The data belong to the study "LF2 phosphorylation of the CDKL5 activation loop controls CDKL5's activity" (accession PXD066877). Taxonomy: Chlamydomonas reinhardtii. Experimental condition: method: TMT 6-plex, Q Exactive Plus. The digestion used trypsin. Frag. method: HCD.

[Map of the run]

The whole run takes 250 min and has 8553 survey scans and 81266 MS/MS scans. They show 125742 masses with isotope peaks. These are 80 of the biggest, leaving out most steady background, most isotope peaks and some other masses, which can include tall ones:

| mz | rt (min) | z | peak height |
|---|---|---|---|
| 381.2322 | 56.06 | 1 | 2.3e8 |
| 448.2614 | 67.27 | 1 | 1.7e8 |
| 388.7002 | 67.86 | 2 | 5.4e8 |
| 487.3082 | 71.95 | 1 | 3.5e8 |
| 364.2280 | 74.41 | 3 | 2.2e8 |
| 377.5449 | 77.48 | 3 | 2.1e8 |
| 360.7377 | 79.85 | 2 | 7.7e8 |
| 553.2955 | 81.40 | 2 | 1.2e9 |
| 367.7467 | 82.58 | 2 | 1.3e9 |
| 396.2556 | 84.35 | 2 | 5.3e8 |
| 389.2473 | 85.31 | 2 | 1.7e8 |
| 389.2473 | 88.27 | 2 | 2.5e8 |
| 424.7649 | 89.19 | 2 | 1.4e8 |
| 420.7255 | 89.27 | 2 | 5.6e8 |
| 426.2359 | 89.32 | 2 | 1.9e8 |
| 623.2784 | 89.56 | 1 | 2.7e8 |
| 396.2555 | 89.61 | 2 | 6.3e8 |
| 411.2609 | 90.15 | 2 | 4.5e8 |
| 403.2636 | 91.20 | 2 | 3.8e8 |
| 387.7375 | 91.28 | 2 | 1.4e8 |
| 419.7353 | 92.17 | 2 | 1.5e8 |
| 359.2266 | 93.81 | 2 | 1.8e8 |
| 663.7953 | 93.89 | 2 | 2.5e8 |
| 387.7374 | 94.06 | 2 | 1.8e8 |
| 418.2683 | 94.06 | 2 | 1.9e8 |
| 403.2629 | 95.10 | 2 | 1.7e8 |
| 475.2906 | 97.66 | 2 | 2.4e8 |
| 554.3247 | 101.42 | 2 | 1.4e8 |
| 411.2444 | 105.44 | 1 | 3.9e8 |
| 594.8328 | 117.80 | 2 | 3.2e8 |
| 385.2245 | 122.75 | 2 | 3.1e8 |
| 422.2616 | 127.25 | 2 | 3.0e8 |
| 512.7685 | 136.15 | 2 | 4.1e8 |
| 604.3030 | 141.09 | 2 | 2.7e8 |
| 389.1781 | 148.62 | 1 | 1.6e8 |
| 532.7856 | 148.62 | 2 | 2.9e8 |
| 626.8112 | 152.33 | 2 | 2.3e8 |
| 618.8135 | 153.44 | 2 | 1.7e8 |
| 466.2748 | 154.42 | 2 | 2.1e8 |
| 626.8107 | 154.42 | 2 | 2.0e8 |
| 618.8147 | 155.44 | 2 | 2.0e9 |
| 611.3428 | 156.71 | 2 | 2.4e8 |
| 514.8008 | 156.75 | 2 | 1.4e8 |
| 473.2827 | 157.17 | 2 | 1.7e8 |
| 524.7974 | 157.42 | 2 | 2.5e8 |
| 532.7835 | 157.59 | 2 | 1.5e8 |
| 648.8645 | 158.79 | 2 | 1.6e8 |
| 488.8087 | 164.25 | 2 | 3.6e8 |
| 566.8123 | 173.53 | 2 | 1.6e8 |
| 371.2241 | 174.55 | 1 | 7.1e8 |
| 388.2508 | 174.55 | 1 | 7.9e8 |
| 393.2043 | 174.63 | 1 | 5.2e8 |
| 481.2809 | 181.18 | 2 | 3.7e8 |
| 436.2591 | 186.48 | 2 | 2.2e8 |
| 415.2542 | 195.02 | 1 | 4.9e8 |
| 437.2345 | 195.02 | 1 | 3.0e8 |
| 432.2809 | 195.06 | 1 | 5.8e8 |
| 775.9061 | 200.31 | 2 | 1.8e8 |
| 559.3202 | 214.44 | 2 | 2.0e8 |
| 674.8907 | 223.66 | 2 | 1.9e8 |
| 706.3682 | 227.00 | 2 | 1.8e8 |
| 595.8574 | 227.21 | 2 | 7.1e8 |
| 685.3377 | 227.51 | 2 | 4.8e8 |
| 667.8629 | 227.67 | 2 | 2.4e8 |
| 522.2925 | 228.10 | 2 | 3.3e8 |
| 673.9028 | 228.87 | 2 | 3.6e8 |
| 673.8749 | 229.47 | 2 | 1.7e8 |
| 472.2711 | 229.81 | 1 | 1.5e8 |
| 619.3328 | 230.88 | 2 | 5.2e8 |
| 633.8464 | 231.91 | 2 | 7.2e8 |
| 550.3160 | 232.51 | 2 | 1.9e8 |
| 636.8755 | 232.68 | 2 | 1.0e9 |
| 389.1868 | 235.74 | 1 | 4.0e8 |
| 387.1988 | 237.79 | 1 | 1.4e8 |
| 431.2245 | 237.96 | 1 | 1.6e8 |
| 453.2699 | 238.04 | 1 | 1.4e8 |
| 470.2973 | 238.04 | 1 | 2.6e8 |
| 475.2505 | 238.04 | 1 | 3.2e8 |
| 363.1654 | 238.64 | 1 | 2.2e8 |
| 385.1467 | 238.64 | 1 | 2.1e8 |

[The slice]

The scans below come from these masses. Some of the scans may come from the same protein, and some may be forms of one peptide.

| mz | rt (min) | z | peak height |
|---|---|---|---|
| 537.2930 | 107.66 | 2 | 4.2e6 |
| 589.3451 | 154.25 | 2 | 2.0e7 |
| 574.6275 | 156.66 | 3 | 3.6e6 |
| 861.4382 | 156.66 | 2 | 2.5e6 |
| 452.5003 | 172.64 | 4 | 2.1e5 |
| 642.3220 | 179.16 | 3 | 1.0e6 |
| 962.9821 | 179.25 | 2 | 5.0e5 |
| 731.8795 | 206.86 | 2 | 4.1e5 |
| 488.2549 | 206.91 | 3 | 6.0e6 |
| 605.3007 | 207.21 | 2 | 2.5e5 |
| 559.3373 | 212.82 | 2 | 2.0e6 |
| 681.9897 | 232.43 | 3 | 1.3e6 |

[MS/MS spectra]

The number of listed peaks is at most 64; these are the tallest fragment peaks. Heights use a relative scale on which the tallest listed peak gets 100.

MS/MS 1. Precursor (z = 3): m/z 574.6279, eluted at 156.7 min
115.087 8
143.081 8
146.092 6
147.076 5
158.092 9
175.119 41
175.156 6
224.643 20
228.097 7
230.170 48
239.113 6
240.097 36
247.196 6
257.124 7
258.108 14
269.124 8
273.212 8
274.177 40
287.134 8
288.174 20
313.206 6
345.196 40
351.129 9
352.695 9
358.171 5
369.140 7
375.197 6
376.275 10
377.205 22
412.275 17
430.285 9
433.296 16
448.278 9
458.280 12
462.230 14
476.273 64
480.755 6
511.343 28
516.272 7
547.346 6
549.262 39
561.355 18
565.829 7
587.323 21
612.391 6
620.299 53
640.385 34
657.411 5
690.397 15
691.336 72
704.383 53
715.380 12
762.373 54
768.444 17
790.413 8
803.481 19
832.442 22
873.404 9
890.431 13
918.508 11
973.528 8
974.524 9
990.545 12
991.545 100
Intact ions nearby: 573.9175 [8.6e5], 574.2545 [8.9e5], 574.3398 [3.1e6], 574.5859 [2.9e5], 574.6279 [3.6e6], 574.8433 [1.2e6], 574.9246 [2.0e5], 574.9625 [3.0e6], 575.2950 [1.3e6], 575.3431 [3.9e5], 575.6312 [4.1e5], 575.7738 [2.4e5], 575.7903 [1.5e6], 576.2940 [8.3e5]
Assigned peaks:
| m/z | ion |
|---|---|
| 175.12 | y1 +R |
| 375.20 | y3 +AE |
| 462.23 | y4 +S |
| 549.26 | y5 +S |
| 620.30 | y6 +A |
| 691.34 | y7 +A |
| 762.37 | y8 +A |
| 890.43 | y9 +Q |
| 377.21 | b1 +(tmt)-M(ox) |
| 476.27 | b2 +V |
| 704.38 | b4 +VE |
| 832.44 | b5 +Q |
| 158.09 | y1-NH3 |
| 287.13 | y2-NH3 |
| 358.17 | y3-NH3 |
| 873.40 | y9-NH3 |
| 412.28 | b2-CH4SO |
| 511.34 | b3-CH4SO |
| 640.39 | b4-CH4SO |
| 768.44 | b5-CH4SO |
| 448.28 | a2 |
| 547.35 | a3 |
| 115.09 | internal AA-CO |
| 143.08 | internal AA |
| 240.10 | internal EQ-H2O |
| 257.12 | internal QQ |
| 258.11 | internal EQ |
| 230.17 | whole tag |
Interpretation: (tmt)-M(ox)VVEQQAAASSAER (confidence 99%)
Source protein: Central pair complex 1 (CPC1, Q6J4H1)

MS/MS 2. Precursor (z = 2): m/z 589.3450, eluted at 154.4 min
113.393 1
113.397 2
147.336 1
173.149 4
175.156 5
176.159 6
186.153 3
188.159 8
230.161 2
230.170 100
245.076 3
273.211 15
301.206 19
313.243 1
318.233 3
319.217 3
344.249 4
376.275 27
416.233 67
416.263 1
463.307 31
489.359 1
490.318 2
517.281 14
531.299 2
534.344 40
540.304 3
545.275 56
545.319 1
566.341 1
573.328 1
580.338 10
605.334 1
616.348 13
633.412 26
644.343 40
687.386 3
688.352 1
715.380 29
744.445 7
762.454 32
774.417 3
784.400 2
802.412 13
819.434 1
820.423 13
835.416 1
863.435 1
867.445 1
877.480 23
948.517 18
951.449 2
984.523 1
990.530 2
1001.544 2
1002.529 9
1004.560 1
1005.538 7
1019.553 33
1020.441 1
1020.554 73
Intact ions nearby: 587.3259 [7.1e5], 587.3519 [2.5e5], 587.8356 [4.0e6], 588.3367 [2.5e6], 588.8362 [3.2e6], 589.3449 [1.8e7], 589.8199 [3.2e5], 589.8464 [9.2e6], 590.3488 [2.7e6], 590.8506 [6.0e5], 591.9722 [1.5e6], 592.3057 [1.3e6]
Assigned peaks:
| m/z | ion |
|---|---|
| 376.28 | y1 +K(tmt) |
| 463.31 | y2 +S |
| 534.34 | y3 +A |
| 633.41 | y4 +V |
| 762.45 | y5 +E |
| 877.48 | y6 +D |
| 301.21 | b1 +(tmt)-A |
| 416.23 | b2 +D |
| 545.28 | b3 +E |
| 644.34 | b4 +V |
| 715.38 | b5 +A |
| 802.41 | b6 +S |
| 744.45 | y5-H2O |
| 784.40 | b6-H2O |
| 273.21 | a1 |
| 517.28 | a3 |
| 616.35 | a4 |
| 687.39 | a5 |
| 774.42 | a6 |
| 580.34 | parent-H2O²⁺ |
| 245.08 | internal DE |
| 230.17 | whole tag |
Interpretation: (tmt)-ADEVASK(tmt) (confidence 99%)
Source protein: Central pair complex 1 (CPC1, Q6J4H1)

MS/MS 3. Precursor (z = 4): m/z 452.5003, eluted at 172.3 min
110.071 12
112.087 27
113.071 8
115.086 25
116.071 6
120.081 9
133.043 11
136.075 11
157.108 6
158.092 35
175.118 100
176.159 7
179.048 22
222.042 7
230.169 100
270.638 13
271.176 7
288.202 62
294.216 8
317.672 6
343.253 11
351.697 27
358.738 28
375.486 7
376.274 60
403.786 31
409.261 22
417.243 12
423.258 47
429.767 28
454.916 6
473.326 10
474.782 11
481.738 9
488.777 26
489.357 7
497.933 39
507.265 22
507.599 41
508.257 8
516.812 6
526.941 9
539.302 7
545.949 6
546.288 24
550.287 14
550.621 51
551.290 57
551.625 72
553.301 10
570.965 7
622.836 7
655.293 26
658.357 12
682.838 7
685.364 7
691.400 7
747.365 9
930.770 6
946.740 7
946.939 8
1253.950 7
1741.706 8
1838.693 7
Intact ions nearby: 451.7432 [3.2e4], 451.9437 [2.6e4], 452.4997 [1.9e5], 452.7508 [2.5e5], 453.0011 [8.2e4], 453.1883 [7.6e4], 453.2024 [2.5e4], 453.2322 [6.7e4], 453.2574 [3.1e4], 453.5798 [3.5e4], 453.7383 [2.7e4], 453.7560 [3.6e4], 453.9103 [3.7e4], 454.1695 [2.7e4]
Assigned peaks:
| m/z | ion |
|---|---|
| 175.12 | y1 +R |
| 288.20 | y2 +L |
| 417.24 | y3 +E |
| 546.29 | y4 +E |
| 351.70 | y5²⁺ +R |
| 481.74 | y7²⁺ +ME |
| 294.22 | b1²⁺ +(tmt)-K(tmt) |
| 358.74 | b2²⁺ +E |
| 423.26 | b3²⁺ +E |
| 488.78 | b4²⁺ +M |
| 553.30 | b5²⁺ +E |
| 507.27 | b8³⁺ +REE |
| 157.11 | y1-H2O |
| 158.09 | y1-NH3 |
| 271.18 | y2-NH3 |
| 685.36 | y5-NH3 |
| 622.84 | b6-NH3²⁺ |
| 112.09 | R-NH3 immonium |
| 230.17 | whole tag |
Interpretation: (tmt)-K(tmt)EEMEREELR (confidence 99%)
Source protein: Central pair complex 1 (CPC1, Q6J4H1)

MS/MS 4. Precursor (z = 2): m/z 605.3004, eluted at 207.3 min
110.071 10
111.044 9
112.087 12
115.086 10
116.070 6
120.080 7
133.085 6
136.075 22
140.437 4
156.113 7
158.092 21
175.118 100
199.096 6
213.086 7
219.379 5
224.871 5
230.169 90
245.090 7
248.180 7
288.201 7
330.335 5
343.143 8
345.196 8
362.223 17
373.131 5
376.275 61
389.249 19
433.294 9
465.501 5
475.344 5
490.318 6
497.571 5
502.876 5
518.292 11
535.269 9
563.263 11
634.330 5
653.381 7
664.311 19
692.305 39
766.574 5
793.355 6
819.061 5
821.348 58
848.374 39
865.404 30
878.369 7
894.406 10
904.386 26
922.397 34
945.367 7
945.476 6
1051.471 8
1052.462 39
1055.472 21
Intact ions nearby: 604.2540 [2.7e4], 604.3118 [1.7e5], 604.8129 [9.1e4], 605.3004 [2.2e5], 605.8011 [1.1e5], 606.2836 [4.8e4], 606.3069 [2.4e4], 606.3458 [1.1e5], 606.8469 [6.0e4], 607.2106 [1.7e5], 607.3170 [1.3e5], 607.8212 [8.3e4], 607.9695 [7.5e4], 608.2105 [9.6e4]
Assigned peaks:
| m/z | ion |
|---|---|
| 175.12 | y1 +R |
| 288.20 | y2 +L |
| 389.25 | y3 +T |
| 518.29 | y4 +E |
| 865.40 | y6 +W(diox)E |
| 345.20 | b1 +(tmt)-D |
| 563.26 | b2 +W(diox) |
| 692.31 | b3 +E |
| 821.35 | b4 +E |
| 922.40 | b5 +T |
| 158.09 | y1-NH3 |
| 848.37 | y6-NH3 |
| 904.39 | b5-H2O |
| 535.27 | a2 |
| 664.31 | a3 |
| 793.36 | a4 |
| 894.41 | a5 |
| 112.09 | R-NH3 immonium |
| 230.17 | whole tag |
Interpretation: (tmt)-DW(diox)EETLR (confidence 90%)
Source protein: Central pair complex 1 (CPC1, Q6J4H1)

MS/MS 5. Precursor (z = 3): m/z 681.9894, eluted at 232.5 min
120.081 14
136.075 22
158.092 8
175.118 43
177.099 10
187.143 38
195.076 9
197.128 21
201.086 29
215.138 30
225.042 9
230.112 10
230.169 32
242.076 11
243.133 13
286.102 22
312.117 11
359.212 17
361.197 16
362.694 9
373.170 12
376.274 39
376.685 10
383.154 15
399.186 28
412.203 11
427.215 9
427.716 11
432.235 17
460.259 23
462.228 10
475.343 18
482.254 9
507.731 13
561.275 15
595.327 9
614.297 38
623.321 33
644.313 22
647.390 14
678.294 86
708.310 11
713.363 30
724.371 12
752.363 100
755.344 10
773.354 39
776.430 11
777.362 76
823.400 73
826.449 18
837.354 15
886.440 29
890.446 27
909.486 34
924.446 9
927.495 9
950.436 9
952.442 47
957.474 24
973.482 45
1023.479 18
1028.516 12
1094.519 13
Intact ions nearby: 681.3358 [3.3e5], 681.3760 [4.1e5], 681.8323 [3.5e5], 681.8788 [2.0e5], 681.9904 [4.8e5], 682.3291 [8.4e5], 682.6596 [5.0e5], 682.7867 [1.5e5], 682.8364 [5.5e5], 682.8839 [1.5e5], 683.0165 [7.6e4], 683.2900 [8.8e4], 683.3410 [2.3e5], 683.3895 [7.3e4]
Assigned peaks:
| m/z | ion |
|---|---|
| 175.12 | y1 +R |
| 361.20 | y2 +W |
| 432.24 | y3 +A |
| 561.28 | y4 +E |
| 708.31 | y5 +M(ox) |
| 837.35 | y6 +E |
| 950.44 | y7 +L |
| 359.21 | b1 +(tmt)-E |
| 460.26 | b2 +T |
| 623.32 | b3 +Y |
| 752.36 | b4 +E |
| 823.40 | b5 +A |
| 952.44 | b6 +E |
| 1023.48 | b7 +A |
| 1094.52 | b8 +A |
| 158.09 | y1-NH3 |
| 644.31 | y5-CH4SO |
| 773.35 | y6-CH4SO |
| 886.44 | y7-CH4SO |
| 957.47 | y8-CH4SO |
| 1028.52 | y9-CH4SO |
| 595.33 | a3 |
| 724.37 | a4 |
| 924.45 | a6 |
| 136.08 | Y immonium |
| 230.17 | whole tag |
Interpretation: (tmt)-ETYEAEAALEM(ox)EAWR (confidence 99%)
Source protein: Central pair complex 1 (CPC1, Q6J4H1)

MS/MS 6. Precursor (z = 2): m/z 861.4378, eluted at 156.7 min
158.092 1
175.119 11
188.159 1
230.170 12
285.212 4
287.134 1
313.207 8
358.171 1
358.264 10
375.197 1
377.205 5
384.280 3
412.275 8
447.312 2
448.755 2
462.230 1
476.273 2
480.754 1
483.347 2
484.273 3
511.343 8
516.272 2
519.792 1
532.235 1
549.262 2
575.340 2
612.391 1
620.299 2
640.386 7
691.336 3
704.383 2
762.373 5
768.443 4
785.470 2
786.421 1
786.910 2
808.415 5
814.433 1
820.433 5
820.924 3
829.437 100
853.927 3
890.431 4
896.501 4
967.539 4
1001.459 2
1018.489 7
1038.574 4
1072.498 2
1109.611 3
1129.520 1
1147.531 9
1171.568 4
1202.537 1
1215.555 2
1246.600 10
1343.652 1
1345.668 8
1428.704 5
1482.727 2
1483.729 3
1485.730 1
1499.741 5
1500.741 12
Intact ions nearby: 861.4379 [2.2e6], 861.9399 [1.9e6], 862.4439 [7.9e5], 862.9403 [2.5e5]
The same neutral mass as scan 1, in a different charge state and at about the same time. The peaks in common include that scan's y1, y3, y4, y5, y6, y7, y8 and y9.
Assigned peaks:
| m/z | ion |
|---|---|
| 175.12 | y1 +R |
| 375.20 | y3 +AE |
| 462.23 | y4 +S |
| 549.26 | y5 +S |
| 620.30 | y6 +A |
| 691.34 | y7 +A |
| 762.37 | y8 +A |
| 890.43 | y9 +Q |
| 1018.49 | y10 +Q |
| 1147.53 | y11 +E |
| 1246.60 | y12 +V |
| 1345.67 | y13 +V |
| 377.21 | b1 +(tmt)-M(ox) |
| 476.27 | b2 +V |
| 575.34 | b3 +V |
| 704.38 | b4 +E |
| 158.09 | y1-NH3 |
| 287.13 | y2-NH3 |
| 358.17 | y3-NH3 |
| 532.24 | y5-NH3 |
| 1001.46 | y10-NH3 |
| 1129.52 | y11-H2O |
| 412.28 | b2-CH4SO |
| 511.34 | b3-CH4SO |
| 640.39 | b4-CH4SO |
| 768.44 | b5-CH4SO |
| 814.43 | b5-H2O |
| 896.50 | b6-CH4SO |
| 967.54 | b7-CH4SO |
| 1038.57 | b8-CH4SO |
| 1109.61 | b9-CH4SO |
| 829.44 | parent-CH4SO²⁺ |
| 230.17 | whole tag |
Interpretation: (tmt)-M(ox)VVEQQAAASSAER (confidence 99%)
Source protein: Central pair complex 1 (CPC1, Q6J4H1)

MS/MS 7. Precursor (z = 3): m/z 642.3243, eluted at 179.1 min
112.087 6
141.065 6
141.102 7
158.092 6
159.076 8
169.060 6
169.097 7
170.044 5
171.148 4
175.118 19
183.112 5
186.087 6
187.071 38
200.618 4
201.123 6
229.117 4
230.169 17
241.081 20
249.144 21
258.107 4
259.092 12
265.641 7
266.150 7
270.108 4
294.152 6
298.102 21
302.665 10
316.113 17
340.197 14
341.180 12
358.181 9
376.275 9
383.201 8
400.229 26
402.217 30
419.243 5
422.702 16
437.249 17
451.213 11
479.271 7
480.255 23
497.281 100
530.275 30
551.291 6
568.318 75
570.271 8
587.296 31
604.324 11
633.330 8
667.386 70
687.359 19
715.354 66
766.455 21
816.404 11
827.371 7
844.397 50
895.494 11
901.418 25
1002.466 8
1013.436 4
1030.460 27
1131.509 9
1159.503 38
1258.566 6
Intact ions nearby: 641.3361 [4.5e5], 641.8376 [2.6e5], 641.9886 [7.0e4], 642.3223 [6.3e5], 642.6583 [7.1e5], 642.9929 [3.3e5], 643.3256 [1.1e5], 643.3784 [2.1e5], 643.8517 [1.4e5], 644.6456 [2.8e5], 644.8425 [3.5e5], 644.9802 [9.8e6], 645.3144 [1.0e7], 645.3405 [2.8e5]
Assigned peaks:
| m/z | ion |
|---|---|
| 175.12 | y1 +R |
| 400.23 | y4 +PAG |
| 200.62 | y4²⁺ |
| 497.28 | y5 +P |
| 249.14 | y5²⁺ |
| 568.32 | y6 +A |
| 667.39 | y7 +V |
| 766.46 | y8 +V |
| 895.49 | y9 +E |
| 402.22 | b2 +(tmt)-GD |
| 530.28 | b3 +Q |
| 587.30 | b4 +G |
| 715.35 | b5 +Q |
| 844.40 | b6 +E |
| 901.42 | b7 +G |
| 1030.46 | b8 +E |
| 1159.50 | b9 +E |
| 1258.57 | b10 +V |
| 158.09 | y1-NH3 |
| 383.20 | y4-NH3 |
| 480.26 | y5-NH3 |
| 551.29 | y6-NH3 |
| 570.27 | b4-NH3 |
| 827.37 | b6-NH3 |
| 1013.44 | b8-NH3 |
| 687.36 | a5 |
| 816.40 | a6 |
| 1002.47 | a8 |
| 1131.51 | a9 |
| 141.10 | internal AP-CO |
| 159.08 | internal EG-CO |
| 169.06 | internal EG-H2O |
| 169.10 | internal AP |
| 186.09 | internal QG |
| 187.07 | internal EG |
| 201.12 | internal EV-CO |
| 229.12 | internal EV |
| 241.08 | internal EE-H2O |
| 258.11 | internal QE |
| 259.09 | internal EE |
| 266.15 | internal APP |
| 298.10 | internal EGE-H2O |
| 316.11 | internal EGE |
| 112.09 | R-NH3 immonium |
| 230.17 | whole tag |
Interpretation: (tmt)-GDQGQEGEEVVAPPAGR (confidence 99%)
Source protein: Central pair complex 1 (CPC1, Q6J4H1)

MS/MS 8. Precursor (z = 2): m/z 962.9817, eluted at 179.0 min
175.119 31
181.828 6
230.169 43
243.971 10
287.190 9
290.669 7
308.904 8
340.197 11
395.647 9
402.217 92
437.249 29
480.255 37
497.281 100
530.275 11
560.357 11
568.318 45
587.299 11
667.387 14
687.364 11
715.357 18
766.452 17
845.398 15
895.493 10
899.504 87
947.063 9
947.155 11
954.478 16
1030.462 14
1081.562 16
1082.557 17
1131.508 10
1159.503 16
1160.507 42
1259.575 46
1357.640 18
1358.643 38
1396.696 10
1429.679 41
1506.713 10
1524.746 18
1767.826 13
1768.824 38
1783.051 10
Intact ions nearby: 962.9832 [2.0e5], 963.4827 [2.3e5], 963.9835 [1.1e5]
The same neutral mass as scan 7, in a different charge state and at about the same time. Shared peaks include scan 7's b8, b9, y1, y5, y6, y7, y8 and y9.
Assigned peaks:
| m/z | ion |
|---|---|
| 175.12 | y1 +R |
| 497.28 | y5 |
| 568.32 | y6 +A |
| 667.39 | y7 +V |
| 766.45 | y8 +V |
| 895.49 | y9 +E |
| 1081.56 | y11 +GE |
| 287.19 | b1 +(tmt)-G |
| 402.22 | b2 +D |
| 530.28 | b3 +Q |
| 587.30 | b4 +G |
| 715.36 | b5 +Q |
| 1030.46 | b8 +EGE |
| 1159.50 | b9 +E |
| 1357.64 | b11 +VV |
| 480.26 | y5-NH3 |
| 1506.71 | y15-NH3 |
| 687.36 | a5 |
| 1131.51 | a9 |
| 230.17 | whole tag |
| 1082.56 | y11+i |
Interpretation: (tmt)-GDQGQEGEEVVAPPAGR (confidence 99%)
Source protein: Central pair complex 1 (CPC1, Q6J4H1)

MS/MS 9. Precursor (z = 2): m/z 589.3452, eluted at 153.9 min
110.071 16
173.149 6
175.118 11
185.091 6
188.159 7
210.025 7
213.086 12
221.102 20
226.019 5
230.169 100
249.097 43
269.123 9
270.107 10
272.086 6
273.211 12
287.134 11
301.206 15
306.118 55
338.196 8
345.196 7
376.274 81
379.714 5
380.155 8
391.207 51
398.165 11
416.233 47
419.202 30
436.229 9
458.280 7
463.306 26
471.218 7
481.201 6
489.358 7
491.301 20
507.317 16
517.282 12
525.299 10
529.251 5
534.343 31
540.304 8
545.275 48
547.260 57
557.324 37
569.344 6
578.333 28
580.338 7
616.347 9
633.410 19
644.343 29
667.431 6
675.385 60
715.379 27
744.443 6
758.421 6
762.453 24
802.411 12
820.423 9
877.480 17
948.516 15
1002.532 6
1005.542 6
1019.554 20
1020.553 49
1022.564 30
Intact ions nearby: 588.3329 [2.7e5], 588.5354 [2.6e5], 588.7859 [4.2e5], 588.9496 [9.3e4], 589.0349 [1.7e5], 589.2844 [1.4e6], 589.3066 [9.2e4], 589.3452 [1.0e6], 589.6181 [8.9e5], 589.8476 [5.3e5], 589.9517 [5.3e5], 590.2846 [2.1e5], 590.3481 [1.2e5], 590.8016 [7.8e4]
Same precursor as scan 2. Recurring here: that scan's b5, b6, y1, y2, y3, y4, y5 and y6.
Assigned peaks:
| m/z | ion |
|---|---|
| 376.27 | y1 +K(tmt) |
| 463.31 | y2 +S |
| 534.34 | y3 +A |
| 633.41 | y4 +V |
| 762.45 | y5 +E |
| 877.48 | y6 +D |
| 301.21 | b1 +(tmt)-A |
| 416.23 | b2 +D |
| 545.28 | b3 +E |
| 644.34 | b4 +V |
| 715.38 | b5 +A |
| 802.41 | b6 +S |
| 744.44 | y5-H2O |
| 273.21 | a1 |
| 517.28 | a3 |
| 616.35 | a4 |
| 580.34 | parent-H2O²⁺ |
| 230.17 | whole tag |
Interpretation: (tmt)-ADEVASK(tmt) (confidence 99%)
Source protein: Central pair complex 1 (CPC1, Q6J4H1)

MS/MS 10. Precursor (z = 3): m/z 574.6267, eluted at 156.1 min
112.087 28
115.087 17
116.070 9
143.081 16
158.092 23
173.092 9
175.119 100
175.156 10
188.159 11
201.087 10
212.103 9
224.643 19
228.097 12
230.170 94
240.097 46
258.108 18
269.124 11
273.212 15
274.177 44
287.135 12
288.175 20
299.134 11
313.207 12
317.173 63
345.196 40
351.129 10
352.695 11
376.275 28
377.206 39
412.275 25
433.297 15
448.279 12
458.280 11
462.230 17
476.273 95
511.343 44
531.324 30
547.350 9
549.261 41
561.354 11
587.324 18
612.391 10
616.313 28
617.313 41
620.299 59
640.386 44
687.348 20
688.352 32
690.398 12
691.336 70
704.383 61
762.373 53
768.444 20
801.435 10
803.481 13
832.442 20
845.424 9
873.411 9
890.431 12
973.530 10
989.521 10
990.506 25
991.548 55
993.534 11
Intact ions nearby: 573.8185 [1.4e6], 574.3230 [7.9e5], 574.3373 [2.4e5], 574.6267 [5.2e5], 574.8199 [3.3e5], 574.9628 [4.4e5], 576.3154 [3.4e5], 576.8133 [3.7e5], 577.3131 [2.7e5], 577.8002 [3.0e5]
Same neutral mass as scan 6, in a different charge state. The peaks in common include that scan's b4, y1, y4, y5, y6, y7, y8 and y9.
Assigned peaks:
| m/z | ion |
|---|---|
| 175.12 | y1 +R |
| 462.23 | y4 +SAE |
| 549.26 | y5 +S |
| 620.30 | y6 +A |
| 691.34 | y7 +A |
| 762.37 | y8 +A |
| 890.43 | y9 +Q |
| 377.21 | b1 +(tmt)-M(ox) |
| 476.27 | b2 +V |
| 704.38 | b4 +VE |
| 832.44 | b5 +Q |
| 158.09 | y1-NH3 |
| 287.14 | y2-NH3 |
| 873.41 | y9-NH3 |
| 412.28 | b2-CH4SO |
| 511.34 | b3-CH4SO |
| 640.39 | b4-CH4SO |
| 768.44 | b5-CH4SO |
| 448.28 | a2 |
| 547.35 | a3 |
| 112.09 | R-NH3 immonium |
| 230.17 | whole tag |
Interpretation: (tmt)-M(ox)VVEQQAAASSAER (confidence 99%)
Source protein: Central pair complex 1 (CPC1, Q6J4H1)

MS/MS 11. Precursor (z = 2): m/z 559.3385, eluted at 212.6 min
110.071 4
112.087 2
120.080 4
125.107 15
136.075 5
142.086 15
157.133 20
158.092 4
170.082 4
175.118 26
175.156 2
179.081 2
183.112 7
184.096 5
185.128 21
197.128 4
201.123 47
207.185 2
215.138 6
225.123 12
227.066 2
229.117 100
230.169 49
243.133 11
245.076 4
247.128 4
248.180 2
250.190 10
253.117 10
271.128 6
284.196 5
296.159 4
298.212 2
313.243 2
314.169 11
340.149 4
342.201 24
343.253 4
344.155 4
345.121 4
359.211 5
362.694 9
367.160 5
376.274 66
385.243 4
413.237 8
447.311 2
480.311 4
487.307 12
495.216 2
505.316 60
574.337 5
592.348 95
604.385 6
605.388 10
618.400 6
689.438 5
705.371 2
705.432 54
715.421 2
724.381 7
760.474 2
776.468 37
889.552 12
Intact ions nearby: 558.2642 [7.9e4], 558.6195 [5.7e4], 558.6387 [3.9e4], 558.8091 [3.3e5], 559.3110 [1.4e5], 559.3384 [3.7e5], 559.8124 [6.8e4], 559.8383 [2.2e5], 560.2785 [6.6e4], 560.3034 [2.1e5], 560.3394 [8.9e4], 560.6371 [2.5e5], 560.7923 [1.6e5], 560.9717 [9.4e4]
Assigned peaks:
| m/z | ion |
|---|---|
| 376.27 | y1 +K(tmt) |
| 505.32 | y2 +E |
| 592.35 | y3 +S |
| 705.43 | y4 +L |
| 776.47 | y5 +A |
| 889.55 | y6 +L |
| 229.12 | b2 +VE |
| 342.20 | b3 +L |
| 413.24 | b4 +A |
| 487.31 | y2-H2O |
| 574.34 | y3-H2O |
| 724.38 | b7-H2O |
| 201.12 | a2 |
| 385.24 | a4 |
| 157.13 | internal LA-CO |
| 185.13 | internal LA |
| 215.14 | internal EL-CO |
| 225.12 | internal EL-H2O |
| 243.13 | internal EL |
| 296.16 | internal ELA-H2O |
| 298.21 | internal LAL |
| 314.17 | internal ELA |
| 230.17 | whole tag |
Interpretation: VELALSEK(tmt) (confidence 99%)
Source protein: Central pair complex 1 (CPC1, Q6J4H1)

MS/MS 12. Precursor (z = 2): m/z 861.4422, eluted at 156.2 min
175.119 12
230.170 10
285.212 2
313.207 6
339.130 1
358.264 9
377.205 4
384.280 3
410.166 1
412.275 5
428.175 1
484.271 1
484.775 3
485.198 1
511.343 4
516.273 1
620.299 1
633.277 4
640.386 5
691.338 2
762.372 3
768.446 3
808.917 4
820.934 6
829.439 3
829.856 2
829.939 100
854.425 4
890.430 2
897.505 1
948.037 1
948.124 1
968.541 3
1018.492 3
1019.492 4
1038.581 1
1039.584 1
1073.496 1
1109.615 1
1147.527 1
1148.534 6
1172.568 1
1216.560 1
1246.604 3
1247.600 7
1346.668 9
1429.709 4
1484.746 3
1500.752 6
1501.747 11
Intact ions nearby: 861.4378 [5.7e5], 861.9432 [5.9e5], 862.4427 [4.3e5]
The same neutral mass as scan 1, at another charge. Recurring here: scan 1's b1, y1, y6, y7, y8 and y9.
Assigned peaks:
| m/z | ion |
|---|---|
| 175.12 | y1 +R |
| 620.30 | y6 |
| 691.34 | y7 +A |
| 762.37 | y8 +A |
| 890.43 | y9 +Q |
| 1018.49 | y10 +Q |
| 1147.53 | y11 +E |
| 1246.60 | y12 +V |
| 377.21 | b1 +(tmt)-M(ox) |
| 412.28 | b2-CH4SO |
| 511.34 | b3-CH4SO |
| 640.39 | b4-CH4SO |
| 768.45 | b5-CH4SO |
| 1038.58 | b8-CH4SO |
| 1109.62 | b9-CH4SO |
| 829.44 | parent-CH4SO²⁺ |
| 230.17 | whole tag |
| 1039.58 | b8-CH4SO+i |
Interpretation: (tmt)-M(ox)VVEQQAAASSAER (confidence 90%)
Source protein: Central pair complex 1 (CPC1, Q6J4H1)

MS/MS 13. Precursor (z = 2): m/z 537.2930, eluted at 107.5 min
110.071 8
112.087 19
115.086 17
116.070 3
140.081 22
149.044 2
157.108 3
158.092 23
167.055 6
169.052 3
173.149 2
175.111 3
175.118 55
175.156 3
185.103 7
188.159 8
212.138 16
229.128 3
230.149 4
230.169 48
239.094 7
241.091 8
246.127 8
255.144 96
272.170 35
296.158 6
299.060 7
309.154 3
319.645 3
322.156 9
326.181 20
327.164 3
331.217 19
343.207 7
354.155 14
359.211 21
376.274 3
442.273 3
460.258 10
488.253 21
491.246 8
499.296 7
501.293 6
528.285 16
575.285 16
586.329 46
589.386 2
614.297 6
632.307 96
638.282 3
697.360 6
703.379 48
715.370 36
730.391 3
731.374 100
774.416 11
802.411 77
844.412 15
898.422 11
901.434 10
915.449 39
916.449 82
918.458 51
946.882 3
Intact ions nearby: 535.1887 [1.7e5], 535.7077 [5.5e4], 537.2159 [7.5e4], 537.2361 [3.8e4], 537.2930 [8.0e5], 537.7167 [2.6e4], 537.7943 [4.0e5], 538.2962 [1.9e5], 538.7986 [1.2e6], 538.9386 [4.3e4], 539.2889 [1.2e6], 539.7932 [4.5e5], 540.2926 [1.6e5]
Assigned peaks:
| m/z | ion |
|---|---|
| 175.12 | y1 +R |
| 272.17 | y2 +P |
| 343.21 | y3 +A |
| 442.27 | y4 +V |
| 499.30 | y5 +G |
| 586.33 | y6 +S |
| 715.37 | y7 +E |
| 359.21 | b1 +(tmt)-E |
| 488.25 | b2 +E |
| 575.29 | b3 +S |
| 632.31 | b4 +G |
| 731.37 | b5 +V |
| 802.41 | b6 +A |
| 157.11 | y1-H2O |
| 158.09 | y1-NH3 |
| 255.14 | y2-NH3 |
| 326.18 | y3-NH3 |
| 697.36 | y7-H2O |
| 614.30 | b4-H2O |
| 331.22 | a1 |
| 460.26 | a2 |
| 703.38 | a5 |
| 774.42 | a6 |
| 528.29 | parent-H2O²⁺ |
| 112.09 | R-NH3 immonium |
| 230.17 | whole tag |
Interpretation: (tmt)-EESGVAPR (confidence 99%)
Source protein: Central pair complex 1 (CPC1, Q6J4H1)

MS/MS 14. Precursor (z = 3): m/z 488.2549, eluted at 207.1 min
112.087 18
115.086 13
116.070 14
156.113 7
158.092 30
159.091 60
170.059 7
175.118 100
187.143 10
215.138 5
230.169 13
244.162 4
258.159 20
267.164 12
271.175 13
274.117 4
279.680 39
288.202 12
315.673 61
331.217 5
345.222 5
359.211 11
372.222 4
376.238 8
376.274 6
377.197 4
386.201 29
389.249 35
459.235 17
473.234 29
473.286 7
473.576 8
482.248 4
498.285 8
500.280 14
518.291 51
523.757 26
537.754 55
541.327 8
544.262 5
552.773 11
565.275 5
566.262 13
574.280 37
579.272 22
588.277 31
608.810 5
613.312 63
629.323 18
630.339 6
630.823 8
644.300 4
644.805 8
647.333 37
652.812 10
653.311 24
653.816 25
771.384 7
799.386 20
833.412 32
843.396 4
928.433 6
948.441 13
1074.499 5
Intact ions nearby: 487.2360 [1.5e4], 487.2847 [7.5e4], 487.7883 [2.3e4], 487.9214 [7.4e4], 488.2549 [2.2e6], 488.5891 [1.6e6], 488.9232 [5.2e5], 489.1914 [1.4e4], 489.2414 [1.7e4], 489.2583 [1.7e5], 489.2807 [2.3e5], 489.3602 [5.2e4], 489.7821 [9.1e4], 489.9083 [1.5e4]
Relative to scan 4, this peptide measures about 253.16 Da heavier. The peaks in common include scan 4's y1, y2, y3 and y4. Moved by the same mass: scan 4's b4 to 1074.50 (b6 here).
Assigned peaks:
| m/z | ion |
|---|---|
| 175.12 | y1 +R |
| 288.20 | y2 +L |
| 389.25 | y3 +T |
| 518.29 | y4 +E |
| 647.33 | y5 +E |
| 833.41 | y6 +W |
| 948.44 | y7 +D |
| 552.77 | y8²⁺ +R |
| 359.21 | b1 +(tmt)-E |
| 258.16 | b2²⁺ +R |
| 630.34 | b3 +D |
| 315.67 | b3²⁺ |
| 473.23 | b5²⁺ +WE |
| 1074.50 | b6 +E |
| 537.75 | b6²⁺ |
| 588.28 | b7²⁺ +T |
| 158.09 | y1-NH3 |
| 271.18 | y2-NH3 |
| 372.22 | y3-NH3 |
| 500.28 | y4-H2O |
| 629.32 | y5-H2O |
| 544.26 | y8-NH3²⁺ |
| 498.29 | b2-NH3 |
| 613.31 | b3-NH3 |
| 799.39 | b4-NH3 |
| 928.43 | b5-NH3 |
| 579.27 | b7-H2O²⁺ |
| 331.22 | a1 |
| 482.25 | parent-H2O³⁺ |
| 187.14 | internal TL-CO |
| 215.14 | internal TL |
| 112.09 | R-NH3 immonium |
| 159.09 | W immonium |
| 230.17 | whole tag |
Interpretation: (tmt)-ERDWEETLR (confidence 99%)
Source protein: Central pair complex 1 (CPC1, Q6J4H1)

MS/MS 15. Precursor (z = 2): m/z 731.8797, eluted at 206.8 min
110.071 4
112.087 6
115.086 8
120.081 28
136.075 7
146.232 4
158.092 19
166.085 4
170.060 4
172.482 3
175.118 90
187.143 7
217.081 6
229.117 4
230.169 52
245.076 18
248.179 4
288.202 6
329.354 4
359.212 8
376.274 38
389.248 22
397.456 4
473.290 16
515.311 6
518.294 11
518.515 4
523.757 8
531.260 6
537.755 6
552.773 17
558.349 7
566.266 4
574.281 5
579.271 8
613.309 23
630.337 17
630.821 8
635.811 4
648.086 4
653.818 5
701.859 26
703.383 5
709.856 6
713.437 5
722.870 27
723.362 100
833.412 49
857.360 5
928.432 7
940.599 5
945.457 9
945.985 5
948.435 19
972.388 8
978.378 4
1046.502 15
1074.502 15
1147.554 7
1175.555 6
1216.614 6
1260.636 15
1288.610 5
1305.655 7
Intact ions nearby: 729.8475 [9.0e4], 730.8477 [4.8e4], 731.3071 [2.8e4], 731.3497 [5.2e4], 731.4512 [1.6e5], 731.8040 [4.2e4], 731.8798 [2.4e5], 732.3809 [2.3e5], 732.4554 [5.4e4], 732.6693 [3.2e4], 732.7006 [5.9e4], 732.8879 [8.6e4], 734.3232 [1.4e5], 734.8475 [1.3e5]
The same neutral mass as scan 14, at another charge and at about the same time. Shared peaks include scan 14's b6²⁺, y1, y2, y3, y4, y6, y7 and y8²⁺.
Assigned peaks:
| m/z | ion |
|---|---|
| 175.12 | y1 +R |
| 288.20 | y2 +L |
| 389.25 | y3 +T |
| 518.29 | y4 +E |
| 833.41 | y6 +WE |
| 948.44 | y7 +D |
| 552.77 | y8²⁺ +R |
| 359.21 | b1 +(tmt)-E |
| 515.31 | b2 +R |
| 630.34 | b3 +D |
| 945.46 | b5 +WE |
| 1074.50 | b6 +E |
| 537.76 | b6²⁺ |
| 1175.56 | b7 +T |
| 158.09 | y1-NH3 |
| 613.31 | b3-NH3 |
| 928.43 | b5-NH3 |
| 579.27 | b7-H2O²⁺ |
| 635.81 | b8-H2O²⁺ |
| 1046.50 | a6 |
| 1147.55 | a7 |
| 722.87 | parent-H2O²⁺ |
| 723.36 | parent-NH3²⁺ |
| 112.09 | R-NH3 immonium |
| 230.17 | whole tag |
Interpretation: (tmt)-ERDWEETLR (confidence 99%)
Source protein: Central pair complex 1 (CPC1, Q6J4H1)

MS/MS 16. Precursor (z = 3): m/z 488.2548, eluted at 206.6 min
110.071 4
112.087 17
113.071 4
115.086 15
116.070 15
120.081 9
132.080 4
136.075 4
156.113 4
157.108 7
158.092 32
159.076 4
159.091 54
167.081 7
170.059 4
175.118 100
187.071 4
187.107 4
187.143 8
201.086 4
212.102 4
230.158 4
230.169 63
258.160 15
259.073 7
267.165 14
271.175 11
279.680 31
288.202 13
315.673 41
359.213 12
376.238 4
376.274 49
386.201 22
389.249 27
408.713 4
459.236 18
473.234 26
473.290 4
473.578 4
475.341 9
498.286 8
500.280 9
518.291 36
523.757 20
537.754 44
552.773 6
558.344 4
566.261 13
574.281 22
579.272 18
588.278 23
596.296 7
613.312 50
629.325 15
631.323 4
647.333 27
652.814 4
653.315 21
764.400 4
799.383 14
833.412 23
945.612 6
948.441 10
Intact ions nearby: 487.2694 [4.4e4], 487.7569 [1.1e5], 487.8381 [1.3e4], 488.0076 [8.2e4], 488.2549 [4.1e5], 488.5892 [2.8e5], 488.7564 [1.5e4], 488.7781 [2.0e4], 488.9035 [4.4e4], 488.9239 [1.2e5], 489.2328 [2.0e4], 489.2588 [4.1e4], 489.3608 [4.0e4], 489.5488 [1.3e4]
The same precursor as scan 14. Shared peaks include that scan's y1, y2, y3, y4, y5, y6, y7 and y8²⁺.
Assigned peaks:
| m/z | ion |
|---|---|
| 175.12 | y1 +R |
| 288.20 | y2 +L |
| 389.25 | y3 +T |
| 518.29 | y4 +E |
| 647.33 | y5 +E |
| 833.41 | y6 +W |
| 948.44 | y7 +D |
| 552.77 | y8²⁺ +R |
| 359.21 | b1 +(tmt)-E |
| 258.16 | b2²⁺ +R |
| 315.67 | b3²⁺ +D |
| 408.71 | b4²⁺ +W |
| 473.23 | b5²⁺ +E |
| 537.75 | b6²⁺ +E |
| 588.28 | b7²⁺ +T |
| 157.11 | y1-H2O |
| 158.09 | y1-NH3 |
| 271.18 | y2-NH3 |
| 500.28 | y4-H2O |
| 629.33 | y5-H2O |
| 498.29 | b2-NH3 |
| 613.31 | b3-NH3 |
| 799.38 | b4-NH3 |
| 579.27 | b7-H2O²⁺ |
| 112.09 | R-NH3 immonium |
| 159.09 | W immonium |
| 230.17 | whole tag |
Interpretation: (tmt)-ERDWEETLR (confidence 99%)
Source protein: Central pair complex 1 (CPC1, Q6J4H1)

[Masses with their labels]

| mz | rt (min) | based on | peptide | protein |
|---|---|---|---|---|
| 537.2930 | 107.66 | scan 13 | (tmt)-EESGVAPR | CPC1 |
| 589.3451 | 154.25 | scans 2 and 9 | (tmt)-ADEVASK(tmt) | CPC1 |
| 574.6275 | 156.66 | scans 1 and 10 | (tmt)-M(ox)VVEQQAAASSAER | CPC1 |
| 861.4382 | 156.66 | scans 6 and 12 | (tmt)-M(ox)VVEQQAAASSAER | CPC1 |
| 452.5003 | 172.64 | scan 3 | (tmt)-K(tmt)EEMEREELR | CPC1 |
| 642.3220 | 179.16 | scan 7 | (tmt)-GDQGQEGEEVVAPPAGR | CPC1 |
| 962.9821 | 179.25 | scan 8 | (tmt)-GDQGQEGEEVVAPPAGR | CPC1 |
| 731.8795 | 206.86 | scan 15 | (tmt)-ERDWEETLR | CPC1 |
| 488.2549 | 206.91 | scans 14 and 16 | (tmt)-ERDWEETLR | CPC1 |
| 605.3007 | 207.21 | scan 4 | (tmt)-DW(diox)EETLR | CPC1 |
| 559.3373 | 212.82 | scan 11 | VELALSEK(tmt) | CPC1 |
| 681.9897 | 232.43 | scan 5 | (tmt)-ETYEAEAALEM(ox)EAWR | CPC1 |

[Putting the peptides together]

- Scans 1, 2, 3, 4, 5, 6, 7, 8, 9, 10, 11, 12, 13, 14, 15 and 16: 9 peptides of Central pair complex 1 (CPC1, Q6J4H1). These scans cover residues 85-92, 237-254, 287-303, 338-344, 354-367, 418-426 and 437-451 of its 1929 residues.